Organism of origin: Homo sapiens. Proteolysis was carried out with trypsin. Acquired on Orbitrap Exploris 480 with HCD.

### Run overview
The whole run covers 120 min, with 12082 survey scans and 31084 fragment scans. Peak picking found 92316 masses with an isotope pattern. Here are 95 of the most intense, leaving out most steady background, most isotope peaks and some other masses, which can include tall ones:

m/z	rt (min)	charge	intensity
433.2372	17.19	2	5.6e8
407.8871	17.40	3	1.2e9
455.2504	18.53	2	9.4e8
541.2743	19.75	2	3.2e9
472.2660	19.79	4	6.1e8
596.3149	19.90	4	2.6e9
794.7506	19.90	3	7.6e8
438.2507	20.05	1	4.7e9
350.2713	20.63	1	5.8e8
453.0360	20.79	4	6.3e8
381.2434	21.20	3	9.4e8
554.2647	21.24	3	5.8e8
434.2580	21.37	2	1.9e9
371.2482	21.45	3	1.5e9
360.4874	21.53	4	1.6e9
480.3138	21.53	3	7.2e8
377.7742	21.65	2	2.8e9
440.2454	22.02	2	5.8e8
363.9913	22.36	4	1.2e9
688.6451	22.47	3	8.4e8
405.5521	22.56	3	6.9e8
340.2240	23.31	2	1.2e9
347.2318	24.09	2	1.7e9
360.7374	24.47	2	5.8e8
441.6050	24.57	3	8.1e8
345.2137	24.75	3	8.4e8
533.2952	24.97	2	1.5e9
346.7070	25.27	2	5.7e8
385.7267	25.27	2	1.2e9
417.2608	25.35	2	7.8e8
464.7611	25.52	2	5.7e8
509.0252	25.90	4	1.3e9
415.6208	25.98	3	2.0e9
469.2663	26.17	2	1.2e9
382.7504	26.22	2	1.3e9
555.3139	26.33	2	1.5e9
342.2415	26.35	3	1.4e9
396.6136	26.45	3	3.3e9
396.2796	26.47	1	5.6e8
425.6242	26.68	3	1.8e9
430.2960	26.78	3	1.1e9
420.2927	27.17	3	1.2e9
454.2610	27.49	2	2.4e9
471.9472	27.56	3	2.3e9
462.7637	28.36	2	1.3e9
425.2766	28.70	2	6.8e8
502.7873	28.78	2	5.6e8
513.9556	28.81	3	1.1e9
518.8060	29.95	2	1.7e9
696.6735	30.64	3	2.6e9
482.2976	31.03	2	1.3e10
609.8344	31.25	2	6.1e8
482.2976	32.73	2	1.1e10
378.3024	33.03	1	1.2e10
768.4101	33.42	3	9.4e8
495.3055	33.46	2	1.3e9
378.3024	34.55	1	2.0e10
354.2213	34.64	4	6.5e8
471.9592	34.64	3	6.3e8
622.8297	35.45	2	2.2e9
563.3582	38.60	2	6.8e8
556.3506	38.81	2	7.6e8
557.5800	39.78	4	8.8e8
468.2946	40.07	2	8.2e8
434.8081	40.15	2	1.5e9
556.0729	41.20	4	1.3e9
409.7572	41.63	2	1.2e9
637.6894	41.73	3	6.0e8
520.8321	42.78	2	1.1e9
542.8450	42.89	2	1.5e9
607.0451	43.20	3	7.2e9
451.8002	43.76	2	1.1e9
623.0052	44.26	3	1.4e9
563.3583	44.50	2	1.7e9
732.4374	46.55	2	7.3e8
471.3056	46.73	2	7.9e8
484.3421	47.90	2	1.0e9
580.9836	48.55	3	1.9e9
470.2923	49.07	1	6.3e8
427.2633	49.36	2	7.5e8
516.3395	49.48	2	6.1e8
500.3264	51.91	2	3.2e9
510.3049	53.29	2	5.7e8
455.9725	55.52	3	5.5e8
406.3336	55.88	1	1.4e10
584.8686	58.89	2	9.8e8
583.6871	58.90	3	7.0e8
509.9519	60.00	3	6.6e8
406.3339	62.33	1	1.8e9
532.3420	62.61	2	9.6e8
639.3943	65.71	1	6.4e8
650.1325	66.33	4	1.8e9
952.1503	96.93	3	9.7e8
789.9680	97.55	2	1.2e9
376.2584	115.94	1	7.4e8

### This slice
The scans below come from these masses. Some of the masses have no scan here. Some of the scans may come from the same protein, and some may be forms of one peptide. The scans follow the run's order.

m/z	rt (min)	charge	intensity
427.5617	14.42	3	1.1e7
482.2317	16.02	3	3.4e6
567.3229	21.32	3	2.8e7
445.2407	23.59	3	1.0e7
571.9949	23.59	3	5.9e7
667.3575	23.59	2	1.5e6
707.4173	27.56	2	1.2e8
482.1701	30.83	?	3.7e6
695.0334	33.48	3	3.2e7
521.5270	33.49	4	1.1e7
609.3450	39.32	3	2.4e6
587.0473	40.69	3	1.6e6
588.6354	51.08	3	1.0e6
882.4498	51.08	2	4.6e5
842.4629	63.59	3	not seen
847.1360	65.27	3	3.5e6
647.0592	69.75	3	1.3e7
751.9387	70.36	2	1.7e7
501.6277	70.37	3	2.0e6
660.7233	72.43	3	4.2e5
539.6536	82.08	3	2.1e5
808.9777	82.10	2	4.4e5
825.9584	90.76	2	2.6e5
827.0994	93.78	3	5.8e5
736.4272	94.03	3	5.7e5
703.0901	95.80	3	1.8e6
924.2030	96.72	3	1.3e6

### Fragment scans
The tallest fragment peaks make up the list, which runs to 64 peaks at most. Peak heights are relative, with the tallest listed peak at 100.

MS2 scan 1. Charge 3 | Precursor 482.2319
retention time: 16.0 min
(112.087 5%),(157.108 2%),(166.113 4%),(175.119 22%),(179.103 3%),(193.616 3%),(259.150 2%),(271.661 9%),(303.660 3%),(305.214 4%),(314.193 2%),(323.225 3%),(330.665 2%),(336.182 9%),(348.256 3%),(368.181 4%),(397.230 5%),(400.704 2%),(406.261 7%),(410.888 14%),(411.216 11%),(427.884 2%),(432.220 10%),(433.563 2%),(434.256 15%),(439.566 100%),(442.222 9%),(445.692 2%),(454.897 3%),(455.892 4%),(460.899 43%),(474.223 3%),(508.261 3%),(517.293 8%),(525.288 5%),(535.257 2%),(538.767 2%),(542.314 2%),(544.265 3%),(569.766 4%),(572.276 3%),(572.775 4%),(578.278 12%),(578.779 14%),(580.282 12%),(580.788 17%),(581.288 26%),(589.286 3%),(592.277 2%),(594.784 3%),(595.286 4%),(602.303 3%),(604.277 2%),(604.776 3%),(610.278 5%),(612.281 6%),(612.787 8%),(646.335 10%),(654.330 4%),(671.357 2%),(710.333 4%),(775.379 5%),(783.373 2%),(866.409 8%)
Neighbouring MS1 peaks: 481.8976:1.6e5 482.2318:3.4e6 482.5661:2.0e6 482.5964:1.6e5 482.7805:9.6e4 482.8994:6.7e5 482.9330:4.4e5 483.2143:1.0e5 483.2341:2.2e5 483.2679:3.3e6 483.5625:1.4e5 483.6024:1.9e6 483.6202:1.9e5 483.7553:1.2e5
Labelled peaks: 112.09 is imm(R-NH3) | 157.11 is y1-H2O | 166.11 is y2++ | 175.12 is y1 | 271.66 is y4-CH4SO++ | 303.66 is y4++ | 305.21 is cleaved tag | 314.19 is y2-NH3 | 336.18 is y5-CH4SO++ | 368.18 is y5++ | 406.26 is a1 | 434.26 is b1 | 460.90 is prec-CH4SO+++ | 517.29 is b2-CH4SO | 542.31 is y4-CH4SO | 581.29 is b2 | 589.29 is y4-NH3 | 646.34 is b3-CH4SO | 671.36 is y5-CH4SO | 710.33 is b3 | 775.38 is b4-CH4SO
Call: [TMTpro]-EM[Oxidation]EEQM[Oxidation]RR
Reliability: almost certain, 99%
Source protein: Splicing factor, proline- and glutamine-rich (SFPQ, P23246)

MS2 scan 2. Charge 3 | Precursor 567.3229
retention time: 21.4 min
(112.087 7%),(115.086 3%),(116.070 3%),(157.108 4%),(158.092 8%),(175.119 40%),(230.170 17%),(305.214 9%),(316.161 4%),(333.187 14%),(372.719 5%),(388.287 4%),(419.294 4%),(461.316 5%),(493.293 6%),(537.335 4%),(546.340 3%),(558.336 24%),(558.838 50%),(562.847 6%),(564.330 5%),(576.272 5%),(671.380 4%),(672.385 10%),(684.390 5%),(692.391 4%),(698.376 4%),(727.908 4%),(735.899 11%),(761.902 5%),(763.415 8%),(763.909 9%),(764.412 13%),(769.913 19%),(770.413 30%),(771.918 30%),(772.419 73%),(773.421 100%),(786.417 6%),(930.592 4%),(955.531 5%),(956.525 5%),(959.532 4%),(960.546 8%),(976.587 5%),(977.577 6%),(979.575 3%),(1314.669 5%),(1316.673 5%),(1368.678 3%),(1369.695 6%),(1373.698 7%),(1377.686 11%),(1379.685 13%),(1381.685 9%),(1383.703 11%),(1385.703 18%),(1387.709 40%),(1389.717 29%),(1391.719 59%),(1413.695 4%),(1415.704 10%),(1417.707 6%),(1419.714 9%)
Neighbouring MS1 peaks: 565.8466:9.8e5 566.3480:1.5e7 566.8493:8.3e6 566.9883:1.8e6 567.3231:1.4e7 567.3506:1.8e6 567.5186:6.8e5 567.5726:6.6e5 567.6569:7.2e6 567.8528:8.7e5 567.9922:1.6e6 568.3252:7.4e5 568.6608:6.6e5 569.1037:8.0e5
Labelled peaks: 112.09 is imm(R-NH3) | 157.11 is y1-H2O | 158.09 is y1-NH3 | 175.12 is y1 | 305.21 is cleaved tag | 316.16 is y3-NH3 | 333.19 is y3 | 493.29 is b2 | 562.85 is b5++ | 564.33 is b3 | 576.27 is y5 | 684.39 is b7++ | 692.39 is b4 | 727.91 is b8++
Call: [TMTpro]-STAQK[TMTpro]NESAR
Reliability: highly likely, 90%
Source protein: Myosin-11 (MYH11, P35749)

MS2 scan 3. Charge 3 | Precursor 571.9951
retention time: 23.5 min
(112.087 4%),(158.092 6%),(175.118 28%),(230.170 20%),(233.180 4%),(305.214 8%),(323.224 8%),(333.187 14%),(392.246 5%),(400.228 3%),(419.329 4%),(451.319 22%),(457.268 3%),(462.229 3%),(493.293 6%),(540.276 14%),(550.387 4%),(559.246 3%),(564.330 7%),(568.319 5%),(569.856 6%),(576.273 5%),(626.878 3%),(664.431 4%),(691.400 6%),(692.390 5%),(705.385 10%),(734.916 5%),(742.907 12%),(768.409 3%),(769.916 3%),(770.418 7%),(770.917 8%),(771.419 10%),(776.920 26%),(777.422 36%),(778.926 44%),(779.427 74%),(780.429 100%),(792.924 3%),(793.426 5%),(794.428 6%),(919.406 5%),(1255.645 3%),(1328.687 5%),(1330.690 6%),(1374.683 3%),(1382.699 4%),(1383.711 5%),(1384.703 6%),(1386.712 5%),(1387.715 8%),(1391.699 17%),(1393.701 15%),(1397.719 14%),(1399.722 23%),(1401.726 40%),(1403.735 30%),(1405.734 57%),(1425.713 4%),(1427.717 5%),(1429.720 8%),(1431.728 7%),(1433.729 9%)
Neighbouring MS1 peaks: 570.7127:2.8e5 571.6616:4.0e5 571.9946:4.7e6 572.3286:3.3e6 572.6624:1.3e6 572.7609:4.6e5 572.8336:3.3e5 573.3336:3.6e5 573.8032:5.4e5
Labelled peaks: no assignments
Call: not identified

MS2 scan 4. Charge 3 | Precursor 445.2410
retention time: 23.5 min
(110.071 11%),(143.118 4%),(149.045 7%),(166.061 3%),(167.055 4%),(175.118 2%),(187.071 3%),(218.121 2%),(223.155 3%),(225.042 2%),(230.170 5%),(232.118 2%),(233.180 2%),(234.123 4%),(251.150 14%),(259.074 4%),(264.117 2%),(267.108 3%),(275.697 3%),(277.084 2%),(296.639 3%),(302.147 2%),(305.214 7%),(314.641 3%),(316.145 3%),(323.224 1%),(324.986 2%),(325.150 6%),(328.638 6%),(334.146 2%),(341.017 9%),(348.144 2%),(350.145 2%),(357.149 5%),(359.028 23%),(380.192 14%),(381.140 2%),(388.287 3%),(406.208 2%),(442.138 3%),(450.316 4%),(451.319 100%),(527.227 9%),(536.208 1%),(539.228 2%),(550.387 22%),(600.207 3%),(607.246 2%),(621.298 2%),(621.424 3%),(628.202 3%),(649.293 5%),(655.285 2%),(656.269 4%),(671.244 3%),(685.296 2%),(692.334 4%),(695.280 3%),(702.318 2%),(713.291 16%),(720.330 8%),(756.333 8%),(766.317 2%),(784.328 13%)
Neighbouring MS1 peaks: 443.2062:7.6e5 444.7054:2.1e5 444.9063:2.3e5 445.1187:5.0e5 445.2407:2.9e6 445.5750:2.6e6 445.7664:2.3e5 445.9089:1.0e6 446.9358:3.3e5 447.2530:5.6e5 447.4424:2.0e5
Labelled peaks: 110.07 is imm(H) | 187.07 is internal-EG | 223.16 is a2 | 251.15 is b2 | 259.07 is internal-EM[Oxidation]-H2O | 264.12 is b4++ | 267.11 is internal-HE | 275.70 is y2++ | 277.08 is internal-EM[Oxidation] | 305.21 is cleaved tag | 328.64 is b5++ | 348.14 is b6-H2O++ | 357.15 is b6++ | 380.19 is b3 | 451.32 is y1 | 527.23 is b4 | 550.39 is y2 | 621.42 is y3 | 649.29 is b6-CH4SO | 656.27 is b5 | 685.30 is a6 | 695.28 is b6-H2O | 713.29 is b6 | 720.33 is b7-CH4SO | 756.33 is a7 | 766.32 is b7-H2O | 784.33 is b7
Call: LHEM[Oxidation]EGAVK[TMTpro]
Reliability: almost certain, 99%
Source protein: Myosin-11 (MYH11, P35749)

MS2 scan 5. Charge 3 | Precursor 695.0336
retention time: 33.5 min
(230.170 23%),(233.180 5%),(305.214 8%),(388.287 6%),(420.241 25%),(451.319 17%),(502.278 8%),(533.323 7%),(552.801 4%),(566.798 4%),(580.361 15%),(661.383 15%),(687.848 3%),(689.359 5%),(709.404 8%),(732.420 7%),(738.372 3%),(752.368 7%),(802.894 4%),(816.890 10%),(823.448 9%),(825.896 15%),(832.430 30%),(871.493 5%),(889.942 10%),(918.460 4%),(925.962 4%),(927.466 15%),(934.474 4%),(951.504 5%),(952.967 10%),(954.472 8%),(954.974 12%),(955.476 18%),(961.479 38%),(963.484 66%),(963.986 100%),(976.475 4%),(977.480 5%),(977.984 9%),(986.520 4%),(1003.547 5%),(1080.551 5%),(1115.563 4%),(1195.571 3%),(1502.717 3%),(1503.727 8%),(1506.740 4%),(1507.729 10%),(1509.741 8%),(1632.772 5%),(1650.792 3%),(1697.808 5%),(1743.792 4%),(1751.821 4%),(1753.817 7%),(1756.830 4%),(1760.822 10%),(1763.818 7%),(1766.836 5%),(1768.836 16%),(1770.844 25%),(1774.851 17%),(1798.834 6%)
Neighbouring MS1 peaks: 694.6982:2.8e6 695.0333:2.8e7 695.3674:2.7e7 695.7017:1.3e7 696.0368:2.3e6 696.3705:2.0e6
Labelled peaks: 305.21 is cleaved tag | 420.24 is b1 | 451.32 is y1 | 502.28 is b6++ | 533.32 is b2 | 566.80 is b7++ | 580.36 is y2 | 661.38 is b3 | 687.85 is b9++ | 689.36 is prec-NH3+++ | 709.40 is y3 | 732.42 is b4 | 752.37 is b10++ | 816.89 is b11++ | 823.45 is y4 | 832.43 is y11++ | 871.49 is b5-NH3 | 934.47 is y5-NH3 | 951.50 is y5 | 986.52 is b6-NH3 | 1003.55 is b6 | 1080.55 is y6 | 1115.56 is b7-NH3 | 1195.57 is y7 | 1503.73 is b10 | 1632.77 is b11
Call: [TMTpro]-DLQARDEQNEEK[TMTpro]
Reliability: almost certain, 99%
Source protein: Myosin-11 (MYH11, P35749)

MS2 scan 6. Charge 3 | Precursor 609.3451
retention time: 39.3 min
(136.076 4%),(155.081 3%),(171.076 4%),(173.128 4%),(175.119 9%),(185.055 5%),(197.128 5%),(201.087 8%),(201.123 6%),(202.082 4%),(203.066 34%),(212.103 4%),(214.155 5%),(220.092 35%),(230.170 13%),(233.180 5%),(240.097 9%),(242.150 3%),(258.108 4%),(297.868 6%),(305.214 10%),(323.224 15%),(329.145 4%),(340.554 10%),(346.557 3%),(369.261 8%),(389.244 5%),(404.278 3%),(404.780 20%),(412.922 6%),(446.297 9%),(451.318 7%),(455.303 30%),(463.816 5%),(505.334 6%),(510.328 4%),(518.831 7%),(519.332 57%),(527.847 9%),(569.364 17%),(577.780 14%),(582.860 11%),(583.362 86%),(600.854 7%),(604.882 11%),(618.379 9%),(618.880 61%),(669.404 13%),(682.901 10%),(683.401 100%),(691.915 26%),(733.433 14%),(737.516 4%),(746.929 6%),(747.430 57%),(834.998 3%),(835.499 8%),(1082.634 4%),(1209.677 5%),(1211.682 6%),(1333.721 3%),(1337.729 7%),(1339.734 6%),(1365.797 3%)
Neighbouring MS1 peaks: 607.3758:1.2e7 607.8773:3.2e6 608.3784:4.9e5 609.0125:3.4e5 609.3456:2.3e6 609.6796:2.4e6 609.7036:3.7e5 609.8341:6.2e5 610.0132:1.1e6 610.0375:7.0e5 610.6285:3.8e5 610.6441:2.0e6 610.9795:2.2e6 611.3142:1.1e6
Labelled peaks: 173.13 is internal-LS-CO | 201.09 is internal-AE | 201.12 is internal-LS | 202.08 is y2-H2O | 203.07 is y2-NH3 | 214.16 is internal-QL-CO | 220.09 is y2 | 240.10 is internal-EQ-H2O | 242.15 is internal-QL | 258.11 is internal-EQ | 305.21 is cleaved tag | 329.15 is internal-QAE | 369.26 is b1++ | 404.78 is b2++ | 446.30 is b3-H2O++ | 455.30 is b3++ | 510.33 is b4-H2O++ | 519.33 is b4++ | 583.36 is b5++ | 618.88 is b6++ | 683.40 is b7++ | 737.52 is b1 | 747.43 is b8++ | 1365.80 is b7
Call: [TMTpro]-K[TMTpro]ATQQAEQLSN
Reliability: almost certain, 99%
Source protein: Myosin-11 (MYH11, P35749)

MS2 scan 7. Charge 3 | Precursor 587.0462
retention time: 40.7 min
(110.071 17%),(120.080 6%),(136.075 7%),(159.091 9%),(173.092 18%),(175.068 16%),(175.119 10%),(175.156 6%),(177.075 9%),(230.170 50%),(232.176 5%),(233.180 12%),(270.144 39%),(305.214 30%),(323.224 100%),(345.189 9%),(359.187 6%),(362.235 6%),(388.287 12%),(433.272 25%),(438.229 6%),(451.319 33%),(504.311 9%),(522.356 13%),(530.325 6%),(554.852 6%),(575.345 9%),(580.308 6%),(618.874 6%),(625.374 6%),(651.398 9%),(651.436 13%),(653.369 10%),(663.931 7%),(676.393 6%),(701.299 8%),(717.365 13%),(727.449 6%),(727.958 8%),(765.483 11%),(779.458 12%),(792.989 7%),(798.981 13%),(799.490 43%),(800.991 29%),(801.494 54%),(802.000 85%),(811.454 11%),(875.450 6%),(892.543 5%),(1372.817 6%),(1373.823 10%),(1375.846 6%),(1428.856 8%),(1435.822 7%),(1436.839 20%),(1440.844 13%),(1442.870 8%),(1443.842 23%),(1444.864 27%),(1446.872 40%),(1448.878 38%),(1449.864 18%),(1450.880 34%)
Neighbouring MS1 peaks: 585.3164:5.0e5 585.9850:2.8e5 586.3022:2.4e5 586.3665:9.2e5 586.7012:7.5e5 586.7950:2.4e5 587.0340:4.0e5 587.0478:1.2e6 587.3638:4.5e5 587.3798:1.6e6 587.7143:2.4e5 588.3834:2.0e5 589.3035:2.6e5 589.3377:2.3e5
Labelled peaks: 305.21 is cleaved tag | 433.27 is b1 | 451.32 is y1 | 504.31 is b2 | 554.85 is b5++ | 575.35 is b3 | 651.44 is y3 | 663.93 is y7++ | 676.39 is b4
Call: [TMTpro]-QAATK[TMTpro]SLK[TMTpro]
Reliability: highly likely, 90%
Source protein: Myosin-11 (MYH11, P35749)

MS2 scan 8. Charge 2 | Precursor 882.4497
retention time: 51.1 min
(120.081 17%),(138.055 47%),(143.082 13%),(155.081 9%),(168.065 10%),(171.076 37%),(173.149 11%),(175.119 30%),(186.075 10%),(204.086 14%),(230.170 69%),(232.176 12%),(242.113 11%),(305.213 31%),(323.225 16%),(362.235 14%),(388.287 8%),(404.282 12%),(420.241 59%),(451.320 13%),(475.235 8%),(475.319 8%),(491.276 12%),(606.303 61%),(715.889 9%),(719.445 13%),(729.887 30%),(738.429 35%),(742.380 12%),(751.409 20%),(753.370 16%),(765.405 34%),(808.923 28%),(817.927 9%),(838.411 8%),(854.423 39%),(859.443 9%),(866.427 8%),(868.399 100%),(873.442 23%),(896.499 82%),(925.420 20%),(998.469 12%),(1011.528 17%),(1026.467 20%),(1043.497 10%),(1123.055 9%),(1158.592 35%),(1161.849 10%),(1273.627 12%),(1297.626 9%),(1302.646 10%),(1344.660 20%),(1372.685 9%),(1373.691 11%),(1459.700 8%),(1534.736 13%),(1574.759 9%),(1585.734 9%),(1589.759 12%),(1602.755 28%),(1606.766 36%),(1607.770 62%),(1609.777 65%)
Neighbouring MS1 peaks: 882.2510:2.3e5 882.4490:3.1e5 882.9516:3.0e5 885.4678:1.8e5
Labelled peaks: 120.08 is imm(F) | 305.21 is cleaved tag | 420.24 is b1 | 491.28 is b2 | 606.30 is b3 | 729.89 is b8++ | 738.43 is y4 | 753.37 is b4 | 765.41 is b9++ | 808.92 is b10++ | 868.40 is b5 | 873.44 is prec-H2O++ | 896.50 is y6 | 925.42 is b6 | 998.47 is a7 | 1011.53 is y7 | 1026.47 is b7 | 1158.59 is y8 | 1273.63 is y9 | 1344.66 is y10
Call: [TMTpro]-DADFN[Deamidated]GTK[TMTpro]ASE
Reliability: almost certain, 99%
Source protein: Myosin-11 (MYH11, P35749)

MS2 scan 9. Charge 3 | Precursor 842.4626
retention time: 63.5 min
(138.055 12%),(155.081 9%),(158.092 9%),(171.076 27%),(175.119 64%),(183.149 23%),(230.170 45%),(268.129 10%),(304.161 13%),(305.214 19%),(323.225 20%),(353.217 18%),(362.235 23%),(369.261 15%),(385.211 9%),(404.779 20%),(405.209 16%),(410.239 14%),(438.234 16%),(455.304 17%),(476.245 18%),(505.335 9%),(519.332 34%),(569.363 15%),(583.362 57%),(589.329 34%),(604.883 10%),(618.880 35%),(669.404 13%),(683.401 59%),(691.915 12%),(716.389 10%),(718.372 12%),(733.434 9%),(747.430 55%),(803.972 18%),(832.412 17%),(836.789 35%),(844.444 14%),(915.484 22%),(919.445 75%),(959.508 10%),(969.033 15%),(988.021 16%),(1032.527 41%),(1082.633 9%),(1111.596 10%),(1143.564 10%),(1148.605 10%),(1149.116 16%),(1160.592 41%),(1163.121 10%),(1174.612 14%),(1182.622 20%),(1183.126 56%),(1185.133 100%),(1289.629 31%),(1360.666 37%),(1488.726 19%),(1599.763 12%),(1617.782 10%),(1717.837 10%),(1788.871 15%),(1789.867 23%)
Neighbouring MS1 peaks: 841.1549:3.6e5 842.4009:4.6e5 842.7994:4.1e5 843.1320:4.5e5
Compared with scan 6, this peptide measures about 699.35 Da heavier. Recurring here: that scan's b1++, b2++, b3++, b4++, b5++, b6++, b7++ and b8++. Shifted by that mass: that scan's y2 to 919.45 (y8 here).
Labelled peaks: 158.09 is y1-NH3 | 175.12 is y1 | 304.16 is y2 | 305.21 is cleaved tag | 369.26 is b1++ | 404.78 is b2++ | 405.21 is y3 | 455.30 is b3++ | 476.25 is y4 | 519.33 is b4++ | 583.36 is b5++ | 589.33 is y5 | 618.88 is b6++ | 683.40 is b7++ | 718.37 is y6 | 747.43 is b8++ | 803.97 is b9++ | 832.41 is y7 | 836.79 is prec-NH3+++ | 919.45 is y8 | 969.03 is b12++ | 1032.53 is y9 | 1143.56 is y10-NH3 | 1160.59 is y10 | 1289.63 is y11 | 1360.67 is y12 | 1488.73 is y13 | 1599.76 is y14-NH3 | 1717.84 is y15 | 1788.87 is y16 | 1789.87 is y16 M+1
Call: [TMTpro]-K[TMTpro]ATQQAEQLSNELATER
Reliability: almost certain, 99%
Source protein: Myosin-11 (MYH11, P35749)

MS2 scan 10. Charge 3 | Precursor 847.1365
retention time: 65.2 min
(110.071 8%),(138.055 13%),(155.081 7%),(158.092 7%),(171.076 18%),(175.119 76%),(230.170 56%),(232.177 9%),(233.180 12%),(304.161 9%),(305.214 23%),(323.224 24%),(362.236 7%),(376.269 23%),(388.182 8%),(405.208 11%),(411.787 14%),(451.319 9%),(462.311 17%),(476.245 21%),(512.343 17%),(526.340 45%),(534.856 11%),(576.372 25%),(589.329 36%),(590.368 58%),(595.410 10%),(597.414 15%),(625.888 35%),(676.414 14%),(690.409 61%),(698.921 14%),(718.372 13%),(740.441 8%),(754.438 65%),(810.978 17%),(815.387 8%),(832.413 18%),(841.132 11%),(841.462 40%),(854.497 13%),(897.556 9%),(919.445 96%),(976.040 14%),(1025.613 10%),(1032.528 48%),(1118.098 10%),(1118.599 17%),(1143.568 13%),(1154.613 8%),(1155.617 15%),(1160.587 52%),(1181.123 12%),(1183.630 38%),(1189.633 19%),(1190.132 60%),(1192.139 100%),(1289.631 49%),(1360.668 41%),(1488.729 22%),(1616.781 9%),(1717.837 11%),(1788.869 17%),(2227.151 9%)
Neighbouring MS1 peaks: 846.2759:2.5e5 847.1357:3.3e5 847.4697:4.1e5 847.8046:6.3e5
Labelled peaks: no assignments
Call: unknown

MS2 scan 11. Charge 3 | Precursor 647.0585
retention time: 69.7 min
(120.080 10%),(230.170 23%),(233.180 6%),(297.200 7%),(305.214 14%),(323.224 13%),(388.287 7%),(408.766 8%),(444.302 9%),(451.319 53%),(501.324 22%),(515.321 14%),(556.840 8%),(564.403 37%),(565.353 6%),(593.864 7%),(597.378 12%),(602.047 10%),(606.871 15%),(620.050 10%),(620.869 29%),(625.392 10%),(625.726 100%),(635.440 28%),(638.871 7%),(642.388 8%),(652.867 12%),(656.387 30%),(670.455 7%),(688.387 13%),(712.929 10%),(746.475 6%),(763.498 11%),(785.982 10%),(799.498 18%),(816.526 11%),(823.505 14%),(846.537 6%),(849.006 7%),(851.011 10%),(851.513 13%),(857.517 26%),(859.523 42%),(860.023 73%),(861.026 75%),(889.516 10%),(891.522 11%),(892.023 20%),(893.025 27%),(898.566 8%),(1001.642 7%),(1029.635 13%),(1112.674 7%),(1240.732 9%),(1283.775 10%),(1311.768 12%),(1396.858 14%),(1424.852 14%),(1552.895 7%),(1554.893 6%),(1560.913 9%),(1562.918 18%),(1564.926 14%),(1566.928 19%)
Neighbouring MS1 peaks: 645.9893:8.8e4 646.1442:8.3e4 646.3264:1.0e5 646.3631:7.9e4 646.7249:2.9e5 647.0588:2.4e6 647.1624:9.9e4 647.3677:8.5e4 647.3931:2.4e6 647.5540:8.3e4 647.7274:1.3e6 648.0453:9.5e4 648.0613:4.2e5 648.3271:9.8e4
Labelled peaks: 305.21 is cleaved tag | 408.77 is b4++ | 451.32 is y1 | 515.32 is b6++ | 564.40 is y2 | 625.73 is prec-CH4SO+++ | 635.44 is y3 | 652.87 is b8++ | 670.46 is b3-NH3 | 688.39 is b9++ | 746.48 is y4-NH3 | 763.50 is y4 | 799.50 is b4-NH3 | 816.53 is b4 | 846.54 is y5-CH4SO | 898.57 is b5-NH3 | 1001.64 is a6 | 1029.64 is b6 | 1112.67 is b7-CH4SO | 1240.73 is b8-CH4SO | 1311.77 is b9-CH4SO | 1424.85 is b10-CH4SO
Call: [TMTpro]-LRLEVNM[Oxidation]QALK[TMTpro]
Reliability: almost certain, 99%
Source protein: Myosin-11 (MYH11, P35749)

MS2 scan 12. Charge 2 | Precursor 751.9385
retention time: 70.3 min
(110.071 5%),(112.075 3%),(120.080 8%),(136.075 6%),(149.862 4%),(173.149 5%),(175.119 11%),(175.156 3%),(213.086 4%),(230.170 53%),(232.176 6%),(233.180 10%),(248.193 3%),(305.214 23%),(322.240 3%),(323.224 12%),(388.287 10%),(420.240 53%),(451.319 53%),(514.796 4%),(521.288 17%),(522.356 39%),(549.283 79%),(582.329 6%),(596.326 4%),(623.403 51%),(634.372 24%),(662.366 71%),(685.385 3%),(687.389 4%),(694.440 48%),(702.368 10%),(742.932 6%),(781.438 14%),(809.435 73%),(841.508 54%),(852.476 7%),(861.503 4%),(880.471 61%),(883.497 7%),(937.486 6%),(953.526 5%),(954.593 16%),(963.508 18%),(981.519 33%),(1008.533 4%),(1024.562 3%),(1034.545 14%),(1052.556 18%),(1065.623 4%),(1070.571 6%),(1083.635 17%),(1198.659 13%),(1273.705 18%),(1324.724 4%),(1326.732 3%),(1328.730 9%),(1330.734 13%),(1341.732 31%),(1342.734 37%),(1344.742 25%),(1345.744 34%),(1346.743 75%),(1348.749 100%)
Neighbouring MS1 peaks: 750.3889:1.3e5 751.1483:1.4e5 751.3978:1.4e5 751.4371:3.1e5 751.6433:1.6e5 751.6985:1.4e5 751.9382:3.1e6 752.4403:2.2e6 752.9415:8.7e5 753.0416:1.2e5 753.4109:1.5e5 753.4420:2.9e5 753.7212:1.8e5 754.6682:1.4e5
Labelled peaks: 120.08 is imm(F) | 305.21 is cleaved tag | 420.24 is b1 | 451.32 is y1 | 521.29 is a2 | 522.36 is y2 | 549.28 is b2 | 623.40 is y3 | 634.37 is a3 | 662.37 is b3 | 694.44 is y4 | 742.93 is prec-H2O++ | 781.44 is a4 | 809.44 is b4 | 841.51 is y5 | 852.48 is a5 | 880.47 is b5 | 953.53 is a6 | 954.59 is y6 | 963.51 is b6-H2O | 981.52 is b6 | 1024.56 is a7 | 1034.55 is b7-H2O | 1052.56 is b7 | 1065.62 is y7-H2O | 1083.64 is y7
Call: [TMTpro]-DEIFATAK[TMTpro]
Reliability: almost certain, 99%
Source protein: Myosin-11 (MYH11, P35749)

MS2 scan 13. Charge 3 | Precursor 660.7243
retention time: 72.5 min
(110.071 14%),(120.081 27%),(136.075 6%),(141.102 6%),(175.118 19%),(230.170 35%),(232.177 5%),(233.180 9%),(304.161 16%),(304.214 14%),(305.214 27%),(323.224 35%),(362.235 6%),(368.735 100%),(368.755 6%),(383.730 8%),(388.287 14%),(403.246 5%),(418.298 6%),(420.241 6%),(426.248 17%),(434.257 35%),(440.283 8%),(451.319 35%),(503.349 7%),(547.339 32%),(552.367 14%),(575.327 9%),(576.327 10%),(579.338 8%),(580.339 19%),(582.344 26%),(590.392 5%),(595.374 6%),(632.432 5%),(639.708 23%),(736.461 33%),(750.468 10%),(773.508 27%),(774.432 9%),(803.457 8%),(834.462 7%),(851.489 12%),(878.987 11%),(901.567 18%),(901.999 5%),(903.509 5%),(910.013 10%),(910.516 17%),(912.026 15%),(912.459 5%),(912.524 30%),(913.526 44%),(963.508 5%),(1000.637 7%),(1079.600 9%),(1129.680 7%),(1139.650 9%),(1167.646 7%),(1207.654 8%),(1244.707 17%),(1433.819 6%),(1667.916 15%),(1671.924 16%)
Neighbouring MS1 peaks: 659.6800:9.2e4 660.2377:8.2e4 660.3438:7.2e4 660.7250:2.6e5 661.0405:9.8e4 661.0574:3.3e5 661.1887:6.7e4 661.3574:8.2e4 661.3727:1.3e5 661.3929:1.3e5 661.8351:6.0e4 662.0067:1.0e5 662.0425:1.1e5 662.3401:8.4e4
Labelled peaks: 304.21 is y2++ | 305.21 is cleaved tag | 368.74 is y3++ | 426.25 is y4++ | 434.26 is b1 | 451.32 is y1 | 547.34 is b2 | 590.39 is y2-NH3 | 632.43 is a3 | 736.46 is y3 | 773.51 is b4 | 834.46 is y4-NH3 | 851.49 is y4 | 901.57 is b5 | 963.51 is y5-NH3 | 1000.64 is b6 | 1079.60 is y6 | 1129.68 is b7 | 1207.65 is y7 | 1244.71 is b8 | 1433.82 is y9
Call: [TMTpro]-EILLQVEDERK[TMTpro]
Reliability: almost certain, 99%
Source protein: Myosin-11 (MYH11, P35749)

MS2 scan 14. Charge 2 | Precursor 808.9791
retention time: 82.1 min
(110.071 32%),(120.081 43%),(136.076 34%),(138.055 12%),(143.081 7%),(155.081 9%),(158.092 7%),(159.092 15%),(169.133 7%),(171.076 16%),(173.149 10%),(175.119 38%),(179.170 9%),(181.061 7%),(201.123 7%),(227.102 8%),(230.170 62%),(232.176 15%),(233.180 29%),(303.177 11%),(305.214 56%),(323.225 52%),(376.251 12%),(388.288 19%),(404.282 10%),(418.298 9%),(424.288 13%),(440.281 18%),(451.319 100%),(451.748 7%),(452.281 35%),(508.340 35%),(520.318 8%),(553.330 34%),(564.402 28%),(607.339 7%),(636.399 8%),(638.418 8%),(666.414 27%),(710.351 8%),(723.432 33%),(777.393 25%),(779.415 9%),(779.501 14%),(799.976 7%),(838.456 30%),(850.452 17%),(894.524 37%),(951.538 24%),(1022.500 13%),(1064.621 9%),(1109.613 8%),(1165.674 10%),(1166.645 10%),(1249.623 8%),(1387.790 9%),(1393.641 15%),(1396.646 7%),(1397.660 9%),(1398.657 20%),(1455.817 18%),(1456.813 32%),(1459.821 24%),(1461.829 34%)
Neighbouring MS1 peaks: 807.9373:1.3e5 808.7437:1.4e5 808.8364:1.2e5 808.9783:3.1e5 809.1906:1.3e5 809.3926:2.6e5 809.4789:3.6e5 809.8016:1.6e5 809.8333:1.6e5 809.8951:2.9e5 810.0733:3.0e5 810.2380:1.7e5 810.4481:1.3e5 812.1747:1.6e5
Labelled peaks: 120.08 is imm(F) | 305.21 is cleaved tag | 424.29 is a1 | 451.32 is y1 | 452.28 is b1 | 508.34 is y2 | 553.33 is b2 | 636.40 is y3 | 638.42 is a3 | 666.41 is b3 | 723.43 is y4 | 779.50 is b4 | 799.98 is prec-H2O++ | 838.46 is y5 | 894.52 is b5 | 951.54 is y6 | 1064.62 is y7 | 1109.61 is b7 | 1165.67 is y8 | 1166.65 is b8
Call: [TMTpro]-FTILDSQGK[TMTpro]
Reliability: almost certain, 99%
Source protein: UDP-glucose:glycoprotein glucosyltransferase 1 (UGGT1, Q9NYU2)

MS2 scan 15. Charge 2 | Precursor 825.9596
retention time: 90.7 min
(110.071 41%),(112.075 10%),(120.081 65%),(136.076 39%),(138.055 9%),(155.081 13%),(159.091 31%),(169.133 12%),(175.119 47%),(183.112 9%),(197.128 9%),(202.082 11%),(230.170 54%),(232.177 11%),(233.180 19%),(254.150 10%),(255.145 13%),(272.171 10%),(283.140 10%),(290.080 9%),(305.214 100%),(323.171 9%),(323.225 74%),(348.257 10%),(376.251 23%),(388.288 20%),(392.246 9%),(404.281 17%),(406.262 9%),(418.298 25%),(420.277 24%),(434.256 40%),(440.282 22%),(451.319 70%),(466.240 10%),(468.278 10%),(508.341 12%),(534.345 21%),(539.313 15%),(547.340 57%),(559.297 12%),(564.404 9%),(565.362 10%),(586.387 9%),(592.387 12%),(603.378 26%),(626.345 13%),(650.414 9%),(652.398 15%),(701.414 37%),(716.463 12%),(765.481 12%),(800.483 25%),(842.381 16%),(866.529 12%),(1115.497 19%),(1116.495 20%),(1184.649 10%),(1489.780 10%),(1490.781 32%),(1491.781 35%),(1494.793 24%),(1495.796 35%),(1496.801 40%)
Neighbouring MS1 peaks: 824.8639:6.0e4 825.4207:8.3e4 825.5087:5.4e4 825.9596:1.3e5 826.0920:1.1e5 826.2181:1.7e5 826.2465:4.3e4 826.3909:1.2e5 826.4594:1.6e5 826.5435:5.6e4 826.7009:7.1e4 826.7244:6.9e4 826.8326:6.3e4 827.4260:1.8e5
Labelled peaks: 136.08 is imm(Y) | 159.09 is imm(W) | 175.12 is y1 | 255.15 is y2-NH3 | 272.17 is y2 | 305.21 is cleaved tag | 440.28 is a1 | 468.28 is b1 | 539.31 is b2 | 559.30 is y4 | 652.40 is b3 | 765.48 is b4 | 866.53 is b5
Call: [TMTpro]-YAILTPETWPR
Reliability: almost certain, 99%
Source protein: Unconventional myosin-If (MYO1F, O00160)

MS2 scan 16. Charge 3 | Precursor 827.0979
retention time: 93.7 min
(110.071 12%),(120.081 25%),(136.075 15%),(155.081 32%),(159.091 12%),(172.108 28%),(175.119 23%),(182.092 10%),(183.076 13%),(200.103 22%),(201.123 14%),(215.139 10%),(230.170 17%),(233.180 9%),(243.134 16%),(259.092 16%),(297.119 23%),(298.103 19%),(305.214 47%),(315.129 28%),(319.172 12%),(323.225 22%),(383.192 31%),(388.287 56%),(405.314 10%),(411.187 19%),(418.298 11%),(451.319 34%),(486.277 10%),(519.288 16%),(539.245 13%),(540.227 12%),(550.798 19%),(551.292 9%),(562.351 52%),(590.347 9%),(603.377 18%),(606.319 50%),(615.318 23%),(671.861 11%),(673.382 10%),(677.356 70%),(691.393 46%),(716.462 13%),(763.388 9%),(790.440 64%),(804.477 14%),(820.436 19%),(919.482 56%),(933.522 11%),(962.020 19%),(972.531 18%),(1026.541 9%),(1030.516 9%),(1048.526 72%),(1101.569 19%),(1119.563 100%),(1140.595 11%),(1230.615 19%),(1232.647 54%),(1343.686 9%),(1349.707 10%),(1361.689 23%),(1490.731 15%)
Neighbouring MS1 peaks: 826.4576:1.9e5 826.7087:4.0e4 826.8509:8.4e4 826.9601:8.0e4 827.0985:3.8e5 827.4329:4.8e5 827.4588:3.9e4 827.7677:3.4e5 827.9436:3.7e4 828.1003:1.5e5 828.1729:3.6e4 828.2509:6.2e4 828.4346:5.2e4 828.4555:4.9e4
Labelled peaks: 172.11 is a2 | 175.12 is y1 | 182.09 is b2-H2O | 183.08 is b2-NH3 | 200.10 is b2 | 201.12 is internal-SL | 215.14 is internal-LE-CO | 243.13 is internal-LE | 259.09 is internal-EE | 297.12 is b3-H2O | 298.10 is b3-NH3 | 305.21 is cleaved tag | 315.13 is b3 | 319.17 is y3 | 411.19 is b4-NH3 | 486.28 is b6-H2O++ | 519.29 is y5 | 539.25 is b5-H2O | 540.23 is b5-NH3 | 550.80 is b7-H2O++ | 551.29 is b7-NH3++ | 562.35 is internal-EK[TMTpro] | 606.32 is y6 | 615.32 is b8-H2O++ | 671.86 is b9-H2O++ | 673.38 is internal-EK[TMTpro]E-H2O | 677.36 is y7 | 691.39 is internal-EK[TMTpro]E | 790.44 is y8 | 804.48 is internal-LEK[TMTpro]E | 820.44 is internal-EK[TMTpro]EE | 919.48 is y9 | 962.02 is y15++ | 972.53 is b6-NH3 | 1026.54 is y16++ | 1030.52 is y10-H2O | 1048.53 is y10 | 1101.57 is b7-NH3 | 1119.56 is y11 | 1140.60 is y18++ | 1230.62 is b8-NH3 | 1232.65 is y12 | 1361.69 is y13 | 1490.73 is y14
Call: QADLEK[TMTpro]EELAEELASSLSGR
Reliability: almost certain, 99%
Source protein: Myosin-11 (MYH11, P35749)

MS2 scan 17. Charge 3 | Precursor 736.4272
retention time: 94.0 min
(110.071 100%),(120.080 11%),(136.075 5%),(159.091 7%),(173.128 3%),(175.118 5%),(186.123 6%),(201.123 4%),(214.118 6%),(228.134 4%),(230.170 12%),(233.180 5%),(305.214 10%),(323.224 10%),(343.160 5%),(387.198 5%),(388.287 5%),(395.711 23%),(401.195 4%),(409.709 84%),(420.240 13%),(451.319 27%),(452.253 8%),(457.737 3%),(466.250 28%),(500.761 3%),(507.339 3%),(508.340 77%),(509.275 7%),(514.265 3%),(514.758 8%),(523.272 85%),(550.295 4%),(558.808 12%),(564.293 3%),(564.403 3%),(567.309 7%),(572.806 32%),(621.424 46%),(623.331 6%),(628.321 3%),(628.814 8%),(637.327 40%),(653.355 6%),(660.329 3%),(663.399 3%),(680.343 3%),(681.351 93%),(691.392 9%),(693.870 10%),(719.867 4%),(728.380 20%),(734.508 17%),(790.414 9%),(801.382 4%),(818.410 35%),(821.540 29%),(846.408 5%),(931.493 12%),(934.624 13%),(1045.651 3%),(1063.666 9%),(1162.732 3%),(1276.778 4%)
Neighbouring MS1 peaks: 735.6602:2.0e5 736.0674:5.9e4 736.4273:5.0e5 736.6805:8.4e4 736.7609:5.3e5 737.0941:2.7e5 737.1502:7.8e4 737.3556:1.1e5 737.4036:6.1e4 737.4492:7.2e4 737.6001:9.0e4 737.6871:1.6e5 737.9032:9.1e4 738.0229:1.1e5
Labelled peaks: 110.07 is imm(H) | 120.08 is imm(F) | 173.13 is internal-LS-CO | 186.12 is internal-NV-CO | 201.12 is internal-LS | 214.12 is internal-NV | 228.13 is internal-IN | 305.21 is cleaved tag | 343.16 is internal-NVE | 401.20 is b4-NH3++ | 409.71 is b4++ | 420.24 is b1 | 451.32 is y1 | 457.74 is b5-NH3++ | 466.25 is b5++ | 508.34 is y2 | 514.27 is b6-H2O++ | 514.76 is b6-NH3++ | 523.27 is b6++ | 564.29 is b7-NH3++ | 567.31 is b2 | 572.81 is b7++ | 621.42 is y3 | 628.32 is b8-H2O++ | 628.81 is b8-NH3++ | 637.33 is b8++ | 653.36 is a3 | 681.35 is b3 | 693.87 is b9++ | 728.38 is b10-H2O++ | 734.51 is y4 | 790.41 is a4 | 801.38 is b4-NH3 | 818.41 is b4 | 821.54 is y5 | 931.49 is b5 | 934.62 is y6 | 1045.65 is y7-H2O | 1063.67 is y7 | 1162.73 is y8 | 1276.78 is y9
Call: [TMTpro]-DFNHINVELSLLGK[TMTpro]
Reliability: almost certain, 99%
Source protein: Large ribosomal subunit protein uL6 (RPL9, P32969)

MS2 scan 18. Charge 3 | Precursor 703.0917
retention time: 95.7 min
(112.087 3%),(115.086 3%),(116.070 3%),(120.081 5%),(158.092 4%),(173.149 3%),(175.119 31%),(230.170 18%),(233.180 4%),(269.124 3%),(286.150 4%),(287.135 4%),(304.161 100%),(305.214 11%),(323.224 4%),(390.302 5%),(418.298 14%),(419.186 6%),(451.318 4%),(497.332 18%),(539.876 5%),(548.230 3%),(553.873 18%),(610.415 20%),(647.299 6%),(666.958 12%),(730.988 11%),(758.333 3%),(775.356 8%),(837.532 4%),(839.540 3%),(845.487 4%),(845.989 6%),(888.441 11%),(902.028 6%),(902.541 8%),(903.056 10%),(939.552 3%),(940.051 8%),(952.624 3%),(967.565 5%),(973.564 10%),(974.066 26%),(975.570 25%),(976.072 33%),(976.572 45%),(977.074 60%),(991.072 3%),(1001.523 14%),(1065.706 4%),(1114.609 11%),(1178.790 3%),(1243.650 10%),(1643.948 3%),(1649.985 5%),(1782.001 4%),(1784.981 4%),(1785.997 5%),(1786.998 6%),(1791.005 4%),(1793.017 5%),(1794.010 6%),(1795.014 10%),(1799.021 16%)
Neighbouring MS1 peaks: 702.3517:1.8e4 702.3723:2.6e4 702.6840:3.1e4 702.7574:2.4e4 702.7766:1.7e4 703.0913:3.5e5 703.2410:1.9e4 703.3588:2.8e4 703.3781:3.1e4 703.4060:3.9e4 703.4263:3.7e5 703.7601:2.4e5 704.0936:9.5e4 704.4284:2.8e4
Labelled peaks: 112.09 is imm(R-NH3) | 158.09 is y1-NH3 | 175.12 is y1 | 286.15 is y2-H2O | 287.14 is y2-NH3 | 304.16 is y2 | 305.21 is cleaved tag | 390.30 is a1 | 418.30 is b1 | 419.19 is y3 | 497.33 is b3++ | 548.23 is y4 | 553.87 is b4++ | 610.42 is b5++ | 647.30 is y5 | 666.96 is b6++ | 730.99 is b7++ | 758.33 is y6-NH3 | 775.36 is y6 | 845.49 is y11++ | 845.99 is y11++ M+1 | 888.44 is y7 | 1001.52 is y8 | 1114.61 is y9
Call: [TMTpro]-LK[TMTpro]E[Methyl]ILLQVEDER
Reliability: highly likely, 90%
Source protein: Myosin-11 (MYH11, P35749)

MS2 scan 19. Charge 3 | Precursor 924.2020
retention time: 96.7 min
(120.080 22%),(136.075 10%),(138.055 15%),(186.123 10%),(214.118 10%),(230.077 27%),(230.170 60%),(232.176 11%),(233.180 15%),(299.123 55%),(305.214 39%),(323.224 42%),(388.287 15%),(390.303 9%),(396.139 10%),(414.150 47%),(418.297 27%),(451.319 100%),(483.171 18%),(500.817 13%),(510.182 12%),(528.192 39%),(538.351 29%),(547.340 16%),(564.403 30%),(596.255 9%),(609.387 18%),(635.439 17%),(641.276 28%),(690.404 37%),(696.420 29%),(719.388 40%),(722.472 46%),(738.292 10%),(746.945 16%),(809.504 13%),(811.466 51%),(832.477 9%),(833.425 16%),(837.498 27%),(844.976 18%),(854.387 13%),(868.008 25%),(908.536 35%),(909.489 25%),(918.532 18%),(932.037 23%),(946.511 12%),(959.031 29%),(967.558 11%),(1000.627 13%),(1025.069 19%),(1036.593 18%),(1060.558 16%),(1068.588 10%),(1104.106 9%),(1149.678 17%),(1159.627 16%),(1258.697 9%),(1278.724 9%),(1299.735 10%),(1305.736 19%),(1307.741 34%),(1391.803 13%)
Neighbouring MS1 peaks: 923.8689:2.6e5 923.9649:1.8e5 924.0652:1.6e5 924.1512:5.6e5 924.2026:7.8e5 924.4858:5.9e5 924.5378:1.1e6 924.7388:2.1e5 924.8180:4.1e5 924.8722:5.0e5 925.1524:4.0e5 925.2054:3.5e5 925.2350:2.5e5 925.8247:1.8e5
Labelled peaks: 305.21 is cleaved tag | 390.30 is a1 | 418.30 is b1 | 451.32 is y1 | 547.34 is b2 | 564.40 is y2 | 635.44 is y3 | 690.40 is b7++ | 719.39 is b4 | 722.47 is y4 | 746.95 is b8++ | 811.47 is b9++ | 832.48 is b5 | 837.50 is y5 | 868.01 is b10++ | 908.54 is y6 | 918.53 is prec-NH3+++ | 932.04 is b11++ | 967.56 is b12++ | 1025.07 is b13++ | 1036.59 is y7 | 1068.59 is b14++ | 1104.11 is b15++ | 1149.68 is y8 | 1278.72 is y9 | 1391.80 is y10
Call: [TMTpro]-LEGDLK[TMTpro]DLELQADSAIK[TMTpro]
Reliability: almost certain, 99%
Source protein: Myosin-11 (MYH11, P35749)
Likely interfering peptide: [TMTpro]-LGEDNINVVEGNEQFISASK[TMTpro] (3+), giving 538.35 is y2 | 609.39 is y3 | 696.42 is y4 | 809.50 is y5 | 833.43 is b5 | 946.51 is b6 | 1060.56 is b7 | 1159.63 is b8 | 1258.70 is b9

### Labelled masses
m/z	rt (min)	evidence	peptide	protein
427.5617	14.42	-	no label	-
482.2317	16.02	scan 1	[TMTpro]-EM[Oxidation]EEQM[Oxidation]RR	SFPQ
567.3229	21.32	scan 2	[TMTpro]-STAQK[TMTpro]NESAR	MYH11
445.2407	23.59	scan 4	LHEM[Oxidation]EGAVK[TMTpro]	MYH11
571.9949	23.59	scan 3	no label	-
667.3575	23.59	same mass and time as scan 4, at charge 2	LHEM[Oxidation]EGAVK[TMTpro]	MYH11
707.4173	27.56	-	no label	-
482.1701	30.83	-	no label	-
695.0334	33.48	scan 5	[TMTpro]-DLQARDEQNEEK[TMTpro]	MYH11
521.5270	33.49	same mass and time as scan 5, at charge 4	[TMTpro]-DLQARDEQNEEK[TMTpro]	MYH11
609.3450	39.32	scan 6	[TMTpro]-K[TMTpro]ATQQAEQLSN	MYH11
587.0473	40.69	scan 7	[TMTpro]-QAATK[TMTpro]SLK[TMTpro]	MYH11
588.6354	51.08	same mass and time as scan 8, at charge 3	[TMTpro]-DADFN[Deamidated]GTK[TMTpro]ASE	MYH11
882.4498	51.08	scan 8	[TMTpro]-DADFN[Deamidated]GTK[TMTpro]ASE	MYH11
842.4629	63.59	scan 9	[TMTpro]-K[TMTpro]ATQQAEQLSNELATER	MYH11
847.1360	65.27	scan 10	no label	-
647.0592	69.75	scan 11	[TMTpro]-LRLEVNM[Oxidation]QALK[TMTpro]	MYH11
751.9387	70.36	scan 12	[TMTpro]-DEIFATAK[TMTpro]	MYH11
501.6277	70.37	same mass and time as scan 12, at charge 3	[TMTpro]-DEIFATAK[TMTpro]	MYH11
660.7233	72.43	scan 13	[TMTpro]-EILLQVEDERK[TMTpro]	MYH11
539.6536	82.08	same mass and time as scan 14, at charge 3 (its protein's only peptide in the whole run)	[TMTpro]-FTILDSQGK[TMTpro]	UGGT1 (rests on one peptide)
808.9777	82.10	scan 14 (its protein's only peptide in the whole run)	[TMTpro]-FTILDSQGK[TMTpro]	UGGT1 (rests on one peptide)
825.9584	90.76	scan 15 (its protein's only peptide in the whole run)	[TMTpro]-YAILTPETWPR	MYO1F (rests on one peptide)
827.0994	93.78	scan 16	QADLEK[TMTpro]EELAEELASSLSGR	MYH11
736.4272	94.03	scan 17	[TMTpro]-DFNHINVELSLLGK[TMTpro]	RPL9
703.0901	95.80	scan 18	[TMTpro]-LK[TMTpro]E[Methyl]ILLQVEDER	MYH11
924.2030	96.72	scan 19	[TMTpro]-LEGDLK[TMTpro]DLELQADSAIK[TMTpro]	MYH11

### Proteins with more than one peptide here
- Scans 2, 4, 5, 6, 7, 8, 9, 11, 12, 13, 16, 18 and 19: 13 peptides of Myosin-11 (MYH11, P35749). These scans cover residues 1563-1573, 1579-1590, 1622-1638, 1669-1676, 1705-1724, 1761-1787, 1801-1809, 1838-1845, 1851-1863 and 1962-1972 of its 1972 residues.